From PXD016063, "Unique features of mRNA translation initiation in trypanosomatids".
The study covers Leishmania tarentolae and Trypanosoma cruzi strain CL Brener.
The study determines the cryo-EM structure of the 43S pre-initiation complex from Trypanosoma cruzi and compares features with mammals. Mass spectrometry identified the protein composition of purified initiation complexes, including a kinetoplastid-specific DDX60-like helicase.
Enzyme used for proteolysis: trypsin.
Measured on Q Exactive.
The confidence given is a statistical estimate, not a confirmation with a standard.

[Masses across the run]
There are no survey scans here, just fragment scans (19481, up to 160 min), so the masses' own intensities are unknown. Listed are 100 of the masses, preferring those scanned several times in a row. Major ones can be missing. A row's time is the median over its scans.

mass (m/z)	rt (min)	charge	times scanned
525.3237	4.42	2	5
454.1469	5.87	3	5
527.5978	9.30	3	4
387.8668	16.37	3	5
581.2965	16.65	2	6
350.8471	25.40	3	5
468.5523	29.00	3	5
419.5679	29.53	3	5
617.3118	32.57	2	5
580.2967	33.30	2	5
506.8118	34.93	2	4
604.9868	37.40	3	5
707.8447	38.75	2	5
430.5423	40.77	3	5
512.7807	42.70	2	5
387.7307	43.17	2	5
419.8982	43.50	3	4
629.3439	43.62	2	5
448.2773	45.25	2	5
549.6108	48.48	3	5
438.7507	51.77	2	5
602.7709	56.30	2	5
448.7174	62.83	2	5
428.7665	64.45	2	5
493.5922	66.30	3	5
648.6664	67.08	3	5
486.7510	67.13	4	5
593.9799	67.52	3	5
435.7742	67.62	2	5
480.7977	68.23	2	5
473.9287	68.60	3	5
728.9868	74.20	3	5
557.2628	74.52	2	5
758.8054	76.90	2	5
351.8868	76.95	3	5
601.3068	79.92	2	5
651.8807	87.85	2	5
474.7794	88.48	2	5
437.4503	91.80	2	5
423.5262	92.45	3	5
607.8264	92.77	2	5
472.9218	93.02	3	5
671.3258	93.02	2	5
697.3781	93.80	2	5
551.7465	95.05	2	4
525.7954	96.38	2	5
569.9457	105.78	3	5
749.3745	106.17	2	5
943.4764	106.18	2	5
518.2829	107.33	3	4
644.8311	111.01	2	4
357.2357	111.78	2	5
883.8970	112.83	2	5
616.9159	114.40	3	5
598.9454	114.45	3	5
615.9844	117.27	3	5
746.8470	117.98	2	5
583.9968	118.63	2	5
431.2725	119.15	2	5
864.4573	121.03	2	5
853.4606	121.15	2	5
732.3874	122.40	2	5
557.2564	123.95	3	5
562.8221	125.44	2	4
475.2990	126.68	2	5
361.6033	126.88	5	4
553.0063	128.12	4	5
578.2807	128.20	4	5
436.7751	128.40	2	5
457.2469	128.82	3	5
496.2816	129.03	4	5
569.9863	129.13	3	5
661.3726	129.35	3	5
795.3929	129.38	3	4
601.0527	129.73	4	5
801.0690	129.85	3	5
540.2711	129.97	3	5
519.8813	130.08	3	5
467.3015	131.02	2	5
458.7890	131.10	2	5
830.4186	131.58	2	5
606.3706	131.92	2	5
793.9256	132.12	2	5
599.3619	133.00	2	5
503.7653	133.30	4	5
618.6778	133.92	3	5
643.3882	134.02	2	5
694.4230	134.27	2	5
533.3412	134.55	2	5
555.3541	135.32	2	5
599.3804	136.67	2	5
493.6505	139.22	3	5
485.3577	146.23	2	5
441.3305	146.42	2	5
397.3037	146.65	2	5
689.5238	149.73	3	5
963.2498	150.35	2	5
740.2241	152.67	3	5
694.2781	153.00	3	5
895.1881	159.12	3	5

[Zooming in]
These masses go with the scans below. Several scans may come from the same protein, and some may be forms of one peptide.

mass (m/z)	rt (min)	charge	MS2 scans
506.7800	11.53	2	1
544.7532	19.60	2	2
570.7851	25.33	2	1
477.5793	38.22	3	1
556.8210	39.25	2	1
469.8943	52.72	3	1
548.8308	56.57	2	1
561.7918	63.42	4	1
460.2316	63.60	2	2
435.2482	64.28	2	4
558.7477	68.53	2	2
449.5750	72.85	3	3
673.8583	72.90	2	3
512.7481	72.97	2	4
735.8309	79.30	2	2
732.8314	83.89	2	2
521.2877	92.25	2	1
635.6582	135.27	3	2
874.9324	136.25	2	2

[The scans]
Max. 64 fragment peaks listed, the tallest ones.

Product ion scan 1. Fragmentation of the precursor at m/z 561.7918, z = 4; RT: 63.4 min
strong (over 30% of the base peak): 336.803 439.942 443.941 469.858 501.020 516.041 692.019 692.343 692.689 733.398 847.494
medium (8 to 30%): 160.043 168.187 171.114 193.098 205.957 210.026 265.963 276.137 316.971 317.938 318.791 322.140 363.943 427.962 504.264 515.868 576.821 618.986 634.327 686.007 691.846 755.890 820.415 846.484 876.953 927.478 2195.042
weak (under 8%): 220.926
Best candidate: AVGYTLEKDDGVQQSGAPRPR
Posterior probability: 0.90
Other contenders: -
Fragment annotation:
y11++: 576.821
y12++ +D: 634.327
y13++ +D: 691.846
y14++ +K: 755.890
y14+++: 504.264
y15++ +E: 820.415
y16++ +L: 876.953
y17++ +T: 927.478
y19+++ +GY: 692.019
b2+ +AV: 171.114

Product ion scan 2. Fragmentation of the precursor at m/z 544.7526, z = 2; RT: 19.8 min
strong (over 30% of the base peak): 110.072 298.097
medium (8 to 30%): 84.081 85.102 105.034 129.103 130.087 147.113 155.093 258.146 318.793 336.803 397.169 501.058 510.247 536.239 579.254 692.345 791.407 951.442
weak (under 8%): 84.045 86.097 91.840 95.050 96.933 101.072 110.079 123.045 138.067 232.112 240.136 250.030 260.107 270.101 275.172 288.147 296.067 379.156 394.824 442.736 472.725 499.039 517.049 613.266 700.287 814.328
Best candidate: HC(+57.02)VQAGMSAK
Posterior probability: 0.90
Other contenders: -
Fragment annotation:
y1+ +K: 147.113
y7+: 692.345
y8+ +V: 791.407
y9+ +C(+57.02): 951.442
b2+ +HC(+57.02): 298.097
b3+ +V: 397.169
y1-H2O+: 129.103
y1-NH3+: 130.087
b3-H2O+: 379.156
a2+: 270.101
p-NH3++: 536.239
int C(+57.02)V-CO: 232.112
int C(+57.02)V: 260.107
immonium Q-NH3: 84.045
immonium K-NH3: 84.081
immonium Q: 101.072
immonium H: 110.072

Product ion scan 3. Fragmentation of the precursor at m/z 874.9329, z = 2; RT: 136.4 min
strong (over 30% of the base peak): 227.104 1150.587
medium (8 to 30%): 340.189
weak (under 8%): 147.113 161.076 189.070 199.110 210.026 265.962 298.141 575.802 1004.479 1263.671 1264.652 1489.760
Best candidate: GMAPEIPEDLYC(+57.02)LIK
Posterior probability: 0.90
Other contenders: -
Fragment annotation:
y1+ +K: 147.113
y9+: 1150.587
y9++: 575.802
y10+ +I: 1263.671
y12+ +PE: 1489.760
b2+ +GM: 189.070
a2+: 161.076
int PE-CO: 199.110
int PE: 227.104
int APE: 298.141
int PEI: 340.189

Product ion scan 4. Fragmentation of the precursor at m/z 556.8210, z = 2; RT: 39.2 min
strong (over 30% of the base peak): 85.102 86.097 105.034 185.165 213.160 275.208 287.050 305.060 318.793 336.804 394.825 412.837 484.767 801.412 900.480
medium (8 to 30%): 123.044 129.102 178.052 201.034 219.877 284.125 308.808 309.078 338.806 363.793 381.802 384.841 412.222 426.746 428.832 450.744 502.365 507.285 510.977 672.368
Best candidate: VLVENPADKK
Posterior probability: 0.99
Other contenders: -
Fragment annotation:
y2+ +KK: 275.208
y6+: 672.368
y7+ +E: 801.412
y8+ +V: 900.480
y8++: 450.744
y9++ +L: 507.285
b2+ +VL: 213.160
y1-H2O+: 129.102
a2+: 185.165
int PAD: 284.125
int PADK: 412.222
immonium L/I: 86.097

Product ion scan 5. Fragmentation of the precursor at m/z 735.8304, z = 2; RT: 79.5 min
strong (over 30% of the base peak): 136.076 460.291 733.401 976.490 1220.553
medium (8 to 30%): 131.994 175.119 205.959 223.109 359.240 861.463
Best candidate: YSDEDQC(+57.02)ITALR
Posterior probability: 0.99
Other contenders: -
Fragment annotation:
y1+ +R: 175.119
y3+ +AL: 359.240
y4+ +T: 460.291
y6+ +C(+57.02)I: 733.401
y7+ +Q: 861.463
y8+ +D: 976.490
y10+ +DE: 1220.553
a2+: 223.109
immonium Y: 136.076

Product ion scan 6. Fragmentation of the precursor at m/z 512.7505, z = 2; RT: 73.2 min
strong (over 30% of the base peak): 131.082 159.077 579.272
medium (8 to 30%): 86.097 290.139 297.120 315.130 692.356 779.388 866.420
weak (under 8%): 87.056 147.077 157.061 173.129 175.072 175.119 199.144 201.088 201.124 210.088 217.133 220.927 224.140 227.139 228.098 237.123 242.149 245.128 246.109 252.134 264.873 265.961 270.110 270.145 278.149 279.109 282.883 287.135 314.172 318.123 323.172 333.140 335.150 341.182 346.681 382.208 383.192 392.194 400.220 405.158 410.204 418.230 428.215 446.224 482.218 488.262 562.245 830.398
Best candidate: SASSLPFC(+57.02)R
Posterior probability: 0.90
Other contenders: -
Fragment annotation:
y1+ +R: 175.119
y2+ +C(+57.02): 335.150
y3+ +F: 482.218
y4+ +P: 579.272
y4++: 290.139
y5+ +L: 692.356
y5++: 346.681
y6+ +S: 779.388
y7+ +S: 866.420
b2+ +SA: 159.077
b3+ +S: 246.109
b4+ +S: 333.140
b5+ +L: 446.224
y2-NH3+: 318.123
y4-NH3+: 562.245
b3-H2O+: 228.098
b4-H2O+: 315.130
b5-H2O+: 428.215
a2+: 131.082
a5+: 418.230
int SS-CO: 147.077
int SS-H2O: 157.061
int SL-CO: 173.129
int SS: 175.072
int SL: 201.124
int PF-CO: 217.133
int PF: 245.128
int PFC(+57.02): 405.158
immonium L/I: 86.097

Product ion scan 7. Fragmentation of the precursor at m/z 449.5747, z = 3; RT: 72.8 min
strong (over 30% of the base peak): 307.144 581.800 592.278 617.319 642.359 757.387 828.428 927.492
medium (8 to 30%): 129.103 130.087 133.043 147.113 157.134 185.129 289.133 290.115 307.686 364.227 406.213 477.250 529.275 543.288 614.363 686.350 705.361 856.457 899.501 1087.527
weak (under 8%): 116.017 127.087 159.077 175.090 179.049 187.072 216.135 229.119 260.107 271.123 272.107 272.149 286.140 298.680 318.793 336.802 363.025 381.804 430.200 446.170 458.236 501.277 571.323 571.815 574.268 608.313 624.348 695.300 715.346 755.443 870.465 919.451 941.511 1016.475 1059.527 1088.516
Best candidate: IASRDVIDAVC(+57.02)K
Posterior probability: 0.99
Other contenders: -
Fragment annotation:
y1+ +K: 147.113
y2+ +C(+57.02): 307.144
y3+ +V: 406.213
y4+ +A: 477.250
y5+ +D: 592.278
y6+ +I: 705.361
y8+ +DV: 919.451
y10++ +SR: 581.800
y11++ +A: 617.319
b2+ +IA: 185.129
b5+ +SRD: 543.288
b5++: 272.149
b6+ +V: 642.359
b7+ +I: 755.443
b8+ +D: 870.465
b9+ +A: 941.511
y1-H2O+: 129.103
y1-NH3+: 130.087
y2-H2O+: 289.133
y2-NH3+: 290.115
y5-H2O+: 574.268
y9-H2O++: 529.275
y11-H2O++: 608.313
b6-H2O+: 624.348
a2+: 157.134
a6+: 614.363
int AS: 159.077
int DA: 187.072
int ID: 229.119
int VC(+57.02): 260.107
int DAV: 286.140
int DAVC(+57.02): 446.170
int SRDV: 458.236
immonium C(cam): 133.043

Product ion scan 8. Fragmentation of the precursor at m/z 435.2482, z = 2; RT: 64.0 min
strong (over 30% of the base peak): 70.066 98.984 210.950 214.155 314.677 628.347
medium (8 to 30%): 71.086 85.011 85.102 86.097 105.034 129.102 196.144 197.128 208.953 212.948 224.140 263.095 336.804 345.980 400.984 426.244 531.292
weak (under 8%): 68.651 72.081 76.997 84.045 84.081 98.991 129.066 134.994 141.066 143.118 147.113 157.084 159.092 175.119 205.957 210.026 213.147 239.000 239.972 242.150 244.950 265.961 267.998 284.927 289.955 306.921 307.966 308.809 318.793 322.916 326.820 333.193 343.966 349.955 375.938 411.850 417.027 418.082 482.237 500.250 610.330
Best candidate: QLPPTWK
Posterior probability: 0.40
Other contenders: other 0.60
Fragment annotation:
y1+ +K: 147.113
y2+ +W: 333.193
y4+ +PT: 531.292
y5+ +P: 628.347
y5++: 314.677
b2+ +QL: 242.150
y1-H2O+: 129.102
y5-H2O+: 610.330
b2-H2O+: 224.140
a2+: 214.155
p-H2O++: 426.244
int PPTW: 482.237
immonium P: 70.066
immonium Q-NH3: 84.045
immonium K-NH3: 84.081
immonium L/I: 86.097
immonium W: 159.092

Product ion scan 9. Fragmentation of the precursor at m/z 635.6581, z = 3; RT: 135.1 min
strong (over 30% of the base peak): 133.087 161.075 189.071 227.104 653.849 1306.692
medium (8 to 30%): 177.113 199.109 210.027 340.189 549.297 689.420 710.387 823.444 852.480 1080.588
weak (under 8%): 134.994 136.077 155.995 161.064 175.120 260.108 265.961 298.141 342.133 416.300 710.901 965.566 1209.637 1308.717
Relative to scan 3, this peptide measures about 156.10 Da heavier. Shared peaks include scan 3's b2+. Shifted by that mass, divided by the ion's charge: that scan's y9+ to 1306.692 (y10+ here), y9++ to 653.849 (y10++ here).
Best candidate: GMAPEIPEDLYC(+57.02)LIKR
Posterior probability: 0.99
Other contenders: -
Fragment annotation:
y1+ +R: 175.120
y3+ +IK: 416.300
y5+ +C(+57.02)L: 689.420
y6+ +Y: 852.480
y7+ +L: 965.566
y8+ +D: 1080.588
y9+ +E: 1209.637
y10+ +P: 1306.692
y10++: 653.849
y11++ +I: 710.387
y13++ +PE: 823.444
y13+++: 549.297
b2+ +GM: 189.071
b3+ +A: 260.108
a2+: 161.075
int PE-CO: 199.109
int PE: 227.104
int APE: 298.141
int PEI: 340.189
int PED: 342.133
immonium Y: 136.077

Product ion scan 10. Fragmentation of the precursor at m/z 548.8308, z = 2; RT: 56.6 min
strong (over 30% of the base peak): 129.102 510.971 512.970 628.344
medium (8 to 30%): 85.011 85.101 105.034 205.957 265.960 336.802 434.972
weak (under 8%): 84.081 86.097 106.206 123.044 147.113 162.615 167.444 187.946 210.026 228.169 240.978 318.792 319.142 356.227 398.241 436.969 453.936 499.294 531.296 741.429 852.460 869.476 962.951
Best candidate: VKQLPPTWK
Posterior probability: 0.99
Other contenders: -
Fragment annotation:
y1+ +K: 147.113
y4+ +PTW: 531.296
y5+ +P: 628.344
y6+ +L: 741.429
y7+ +Q: 869.476
y8++ +K: 499.294
b2+ +VK: 228.169
b3+ +Q: 356.227
y1-H2O+: 129.102
y7-NH3+: 852.460
immonium K-NH3: 84.081
immonium L/I: 86.097

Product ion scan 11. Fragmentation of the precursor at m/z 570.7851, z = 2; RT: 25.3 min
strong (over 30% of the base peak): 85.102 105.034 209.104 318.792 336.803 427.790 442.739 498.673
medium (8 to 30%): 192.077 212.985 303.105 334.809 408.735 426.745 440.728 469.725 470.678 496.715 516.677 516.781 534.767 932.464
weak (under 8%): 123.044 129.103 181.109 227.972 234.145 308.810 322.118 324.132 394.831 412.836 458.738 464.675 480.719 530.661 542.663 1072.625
Best candidate: AHDAAEAVAASK
Posterior probability: 0.50
Other contenders: other 0.50
Fragment annotation:
y2+ +SK: 234.145
y10+: 932.464
b2+ +AH: 209.104
b3+ +D: 324.132
y1-H2O+: 129.103
a2+: 181.109

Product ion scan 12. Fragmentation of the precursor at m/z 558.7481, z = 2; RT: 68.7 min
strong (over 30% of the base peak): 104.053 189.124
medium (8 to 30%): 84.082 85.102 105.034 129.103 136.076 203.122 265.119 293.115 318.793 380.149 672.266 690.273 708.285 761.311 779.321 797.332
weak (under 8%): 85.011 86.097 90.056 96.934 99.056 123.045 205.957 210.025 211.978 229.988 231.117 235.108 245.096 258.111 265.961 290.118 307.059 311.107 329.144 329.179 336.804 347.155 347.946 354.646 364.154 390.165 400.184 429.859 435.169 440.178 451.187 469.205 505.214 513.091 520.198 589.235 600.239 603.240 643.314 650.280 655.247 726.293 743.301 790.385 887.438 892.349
Best candidate: YESSTASAMVA
Posterior probability: 0.99
Other contenders: -
Fragment annotation:
y1+ +A: 90.056
y2+ +V: 189.124
b2+ +YE: 293.115
b3+ +S: 380.149
b7+: 726.293
b8+ +A: 797.332
b7-H2O+: 708.285
b8-H2O+: 779.321
a2+: 265.119
int MV-CO: 203.122
int MV: 231.117
int SAM: 290.118
int SSTA: 347.155
immonium M: 104.053
immonium Y: 136.076

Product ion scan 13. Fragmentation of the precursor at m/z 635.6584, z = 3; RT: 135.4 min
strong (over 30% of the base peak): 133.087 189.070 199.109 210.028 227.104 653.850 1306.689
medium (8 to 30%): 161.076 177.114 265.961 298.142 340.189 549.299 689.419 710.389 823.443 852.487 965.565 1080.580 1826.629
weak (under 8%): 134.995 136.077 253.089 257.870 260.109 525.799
The same precursor as scan 9 and at about the same time. Shared peaks include scan 9's y6+, y7+, y8+, y10+, y10++, y11++, y13++ and y13+++.
Best candidate: GMAPEIPEDLYC(+57.02)LIKR
Posterior probability: 0.99
Other contenders: -
Fragment annotation:
y5+: 689.419
y6+ +Y: 852.487
y7+ +L: 965.565
y8+ +D: 1080.580
y10+ +PE: 1306.689
y10++: 653.850
y11++ +I: 710.389
y13++ +PE: 823.443
y13+++: 549.299
b2+ +GM: 189.070
b3+ +A: 260.109
a2+: 161.076
int PE-CO: 199.109
int PE: 227.104
int APE: 298.142
int PEI: 340.189
immonium Y: 136.077

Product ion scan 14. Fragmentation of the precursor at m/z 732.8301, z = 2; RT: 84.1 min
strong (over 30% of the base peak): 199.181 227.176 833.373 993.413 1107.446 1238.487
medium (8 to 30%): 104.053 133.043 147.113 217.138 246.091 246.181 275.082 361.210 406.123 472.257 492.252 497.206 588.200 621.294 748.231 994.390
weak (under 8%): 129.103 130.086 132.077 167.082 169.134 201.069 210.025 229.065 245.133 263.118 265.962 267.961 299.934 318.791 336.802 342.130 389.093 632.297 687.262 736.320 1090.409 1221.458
Best candidate: IIMNC(+57.02)PDEMDVK
Posterior probability: 0.99
Other contenders: -
Fragment annotation:
y1+ +K: 147.113
y2+ +V: 246.181
y3+ +D: 361.210
y4+ +M: 492.252
y5+ +E: 621.294
y6+ +D: 736.320
y7+ +P: 833.373
y8+ +C(+57.02): 993.413
y8++: 497.206
y9+ +N: 1107.446
y10+ +M: 1238.487
b2+ +II: 227.176
b4+ +MN: 472.257
b5+ +C(+57.02): 632.297
y1-H2O+: 129.103
y1-NH3+: 130.086
y10-NH3+: 1221.458
a2+: 199.181
int IM-CO: 217.138
int IM: 245.133
int MN: 246.091
int NC(+57.02): 275.082
int PDE: 342.130
int MNC(+57.02): 406.123
int PDEMD: 588.200
int PDEMDV: 687.262
immonium M: 104.053
immonium C(cam): 133.043

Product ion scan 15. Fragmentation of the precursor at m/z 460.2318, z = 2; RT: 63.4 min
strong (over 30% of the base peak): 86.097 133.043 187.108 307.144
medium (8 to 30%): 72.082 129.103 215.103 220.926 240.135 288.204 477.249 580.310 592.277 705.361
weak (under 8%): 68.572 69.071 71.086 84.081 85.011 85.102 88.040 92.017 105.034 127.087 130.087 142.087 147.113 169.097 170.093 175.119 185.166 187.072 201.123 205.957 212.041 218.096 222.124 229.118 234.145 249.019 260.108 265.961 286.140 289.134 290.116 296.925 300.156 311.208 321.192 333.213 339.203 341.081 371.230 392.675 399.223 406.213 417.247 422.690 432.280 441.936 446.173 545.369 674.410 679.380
Compared with scan 7, the neutral mass is about 427.25 Da lighter. Shared peaks include scan 7's y1+, y2+, y3+, y4+, y5+ and y6+. Shifted by that mass: that scan's b6+ to 215.103 (b2+ here).
Best candidate: DVIDAVC(+57.02)K
Posterior probability: 0.99
Other contenders: -
Fragment annotation:
y1+ +K: 147.113
y2+ +C(+57.02): 307.144
y3+ +V: 406.213
y4+ +A: 477.249
y5+ +D: 592.277
y6+ +I: 705.361
b2+ +DV: 215.103
y1-H2O+: 129.103
y1-NH3+: 130.087
y2-H2O+: 289.134
y2-NH3+: 290.116
a1+: 88.040
a2+: 187.108
int DA: 187.072
int ID-CO: 201.123
int ID: 229.118
int VC(+57.02): 260.108
int DAV: 286.140
int IDA: 300.156
int VIDA: 399.223
int DAVC(+57.02): 446.173
immonium V: 72.082
immonium K-NH3: 84.081
immonium L/I: 86.097
immonium C(cam): 133.043

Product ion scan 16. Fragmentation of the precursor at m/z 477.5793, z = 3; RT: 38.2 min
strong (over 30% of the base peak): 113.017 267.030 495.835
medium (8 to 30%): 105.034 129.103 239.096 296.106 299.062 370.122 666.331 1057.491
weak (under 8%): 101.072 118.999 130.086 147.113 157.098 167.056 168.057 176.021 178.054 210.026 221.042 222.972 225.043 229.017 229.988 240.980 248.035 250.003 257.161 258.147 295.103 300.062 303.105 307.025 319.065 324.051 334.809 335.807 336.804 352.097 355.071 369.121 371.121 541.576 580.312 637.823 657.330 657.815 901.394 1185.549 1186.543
Best candidate: VGDTLERNDGVQK
Posterior probability: 0.90
Other contenders: -
Fragment annotation:
y1+ +K: 147.113
y10++: 580.312
y11++ +D: 637.823
y12++ +G: 666.331
b2+ +VG: 157.098
b10+: 1057.491
y1-NH3+: 130.086
y2-H2O+: 257.161
y2-NH3+: 258.147
y12-H2O++: 657.330
y12-NH3++: 657.815
a2+: 129.103
immonium Q: 101.072

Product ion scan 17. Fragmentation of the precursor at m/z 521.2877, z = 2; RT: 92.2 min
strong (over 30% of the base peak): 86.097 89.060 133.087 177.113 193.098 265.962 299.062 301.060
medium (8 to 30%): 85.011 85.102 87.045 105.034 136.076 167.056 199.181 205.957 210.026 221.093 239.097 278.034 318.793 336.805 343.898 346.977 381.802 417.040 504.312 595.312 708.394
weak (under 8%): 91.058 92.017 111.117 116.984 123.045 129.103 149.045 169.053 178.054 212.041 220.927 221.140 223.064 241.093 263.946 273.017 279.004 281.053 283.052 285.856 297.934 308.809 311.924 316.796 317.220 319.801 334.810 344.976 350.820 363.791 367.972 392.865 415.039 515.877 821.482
Best candidate: GYIIYDVAK
Posterior probability: 0.90
Other contenders: -
Fragment annotation:
y3+ +VAK: 317.220
y5+ +YD: 595.312
y6+ +I: 708.394
y7+ +I: 821.482
b2+ +GY: 221.093
y1-H2O+: 129.103
a2+: 193.098
immonium L/I: 86.097
immonium Y: 136.076

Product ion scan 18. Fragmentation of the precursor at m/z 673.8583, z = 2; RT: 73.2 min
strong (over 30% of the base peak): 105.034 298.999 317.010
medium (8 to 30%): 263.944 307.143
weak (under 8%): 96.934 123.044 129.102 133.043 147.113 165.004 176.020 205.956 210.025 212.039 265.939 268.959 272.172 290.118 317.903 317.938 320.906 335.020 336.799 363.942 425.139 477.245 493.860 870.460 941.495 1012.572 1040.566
Same neutral mass as scan 7, at another charge and at about the same time. Recurring here: that scan's b8+, b9+, y1+, y2+ and y4+.
Best candidate: IASRDVIDAVC(+57.02)K
Posterior probability: 0.90
Other contenders: -
Fragment annotation:
y1+ +K: 147.113
y2+ +C(+57.02): 307.143
y4+ +AV: 477.245
b8+: 870.460
b9+ +A: 941.495
b10+ +V: 1040.566
y1-H2O+: 129.102
y2-NH3+: 290.118
a10+: 1012.572
immonium C(cam): 133.043

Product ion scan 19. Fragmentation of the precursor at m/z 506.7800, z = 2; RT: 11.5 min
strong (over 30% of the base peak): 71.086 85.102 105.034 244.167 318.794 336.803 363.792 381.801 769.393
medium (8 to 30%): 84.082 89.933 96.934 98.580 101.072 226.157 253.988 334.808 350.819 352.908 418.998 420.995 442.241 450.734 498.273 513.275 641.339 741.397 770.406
Best candidate: RGVEAQQPK
Posterior probability: 0.80
Other contenders: other 0.20
Fragment annotation:
y2+ +PK: 244.167
b4+: 442.241
b5+ +A: 513.275
b6+ +Q: 641.339
b7+ +Q: 769.393
a7+: 741.397
p-NH3++: 498.273
immonium K-NH3: 84.082
immonium Q: 101.072

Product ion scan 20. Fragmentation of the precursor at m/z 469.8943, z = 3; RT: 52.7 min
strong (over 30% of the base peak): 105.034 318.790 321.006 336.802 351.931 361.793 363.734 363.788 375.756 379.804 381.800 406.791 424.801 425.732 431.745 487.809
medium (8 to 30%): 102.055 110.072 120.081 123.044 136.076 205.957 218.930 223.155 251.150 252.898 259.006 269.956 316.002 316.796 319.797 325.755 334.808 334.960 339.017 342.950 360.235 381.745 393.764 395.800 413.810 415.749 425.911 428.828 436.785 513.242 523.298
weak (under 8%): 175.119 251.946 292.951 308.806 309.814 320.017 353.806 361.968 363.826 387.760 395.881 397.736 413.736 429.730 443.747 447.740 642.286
Best candidate: HIFDENEYGKR
Posterior probability: 0.90
Other contenders: -
Fragment annotation:
y1+ +R: 175.119
y3+ +GK: 360.235
y4+ +Y: 523.298
b2+ +HI: 251.150
b4+ +FD: 513.242
b5+ +E: 642.286
a2+: 223.155
immonium E: 102.055
immonium H: 110.072
immonium F: 120.081
immonium Y: 136.076

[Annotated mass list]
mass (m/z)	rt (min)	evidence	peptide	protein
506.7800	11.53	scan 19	RGVEAQQPK (uncertain)	Retrotransposon hot spot (RHS) protein (A0A7J6XKR0), if the peptide is right
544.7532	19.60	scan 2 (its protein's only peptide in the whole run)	HC(+57.02)VQAGMSAK	Surface protein TolT (Q4CNL1) (rests on one peptide)
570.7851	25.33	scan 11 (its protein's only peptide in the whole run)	AHDAAEAVAASK (only a guess)	Proteasome regulatory non-ATPase subunit 2, putative (Q4DXC0), if the peptide is right (rests on one peptide)
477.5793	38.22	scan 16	VGDTLERNDGVQK	Retrotransposon hot spot (RHS) protein (A0A7J6XKR0)
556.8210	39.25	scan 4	VLVENPADKK	40S ribosomal protein L14, putative (Q4DQ35)
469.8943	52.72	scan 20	HIFDENEYGKR	Retrotransposon hot spot (RHS) protein (A0A7J6XKR0)
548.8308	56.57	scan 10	VKQLPPTWK	40S ribosomal protein S13, putative (Q4CWD6)
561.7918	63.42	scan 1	AVGYTLEKDDGVQQSGAPRPR	a variant or close relative of Retrotransposon hot spot (RHS) protein (A0A7J6XKR0)
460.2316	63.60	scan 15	DVIDAVC(+57.02)K	40S ribosomal protein S13, putative (Q4CWD6)
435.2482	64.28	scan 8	QLPPTWK (only a guess)	40S ribosomal protein S13, putative (Q4CWD6), if the peptide is right
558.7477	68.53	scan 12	YESSTASAMVA	40S ribosomal protein S13, putative (Q4CWD6)
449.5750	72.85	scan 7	IASRDVIDAVC(+57.02)K	40S ribosomal protein S13, putative (Q4CWD6)
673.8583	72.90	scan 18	IASRDVIDAVC(+57.02)K	40S ribosomal protein S13, putative (Q4CWD6)
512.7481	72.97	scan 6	SASSLPFC(+57.02)R	40S ribosomal protein S13, putative (Q4CWD6)
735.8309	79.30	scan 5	YSDEDQC(+57.02)ITALR	Retrotransposon hot spot (RHS) protein (A0A7J6XKR0)
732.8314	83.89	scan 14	IIMNC(+57.02)PDEMDVK	Retrotransposon hot spot (RHS) protein (A0A7J6XKR0)
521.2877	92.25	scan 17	GYIIYDVAK	Retrotransposon hot spot (RHS) protein (A0A7J6XKR0)
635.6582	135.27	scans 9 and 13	GMAPEIPEDLYC(+57.02)LIKR	40S ribosomal protein S13, putative (Q4CWD6)
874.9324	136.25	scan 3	GMAPEIPEDLYC(+57.02)LIK	40S ribosomal protein S13, putative (Q4CWD6)

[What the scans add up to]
- Scans 1, 5, 14, 16, 17 and 20: 6 peptides of Retrotransposon hot spot (RHS) protein (ECC02_012928, A0A7J6XKR0, Trypanosoma cruzi) or of its close relatives. Scan 19 may belong here too.
- Scans 3, 6, 7, 9, 10, 12, 13, 15 and 18: 7 peptides of 40S ribosomal protein S13, putative (Tc00.1047053510029.70, Q4CWD6, Trypanosoma cruzi). These scans cover residues 12-20, 28-39, 79-94 and 132-151 of its 151 residues. Scan 8 may belong here too.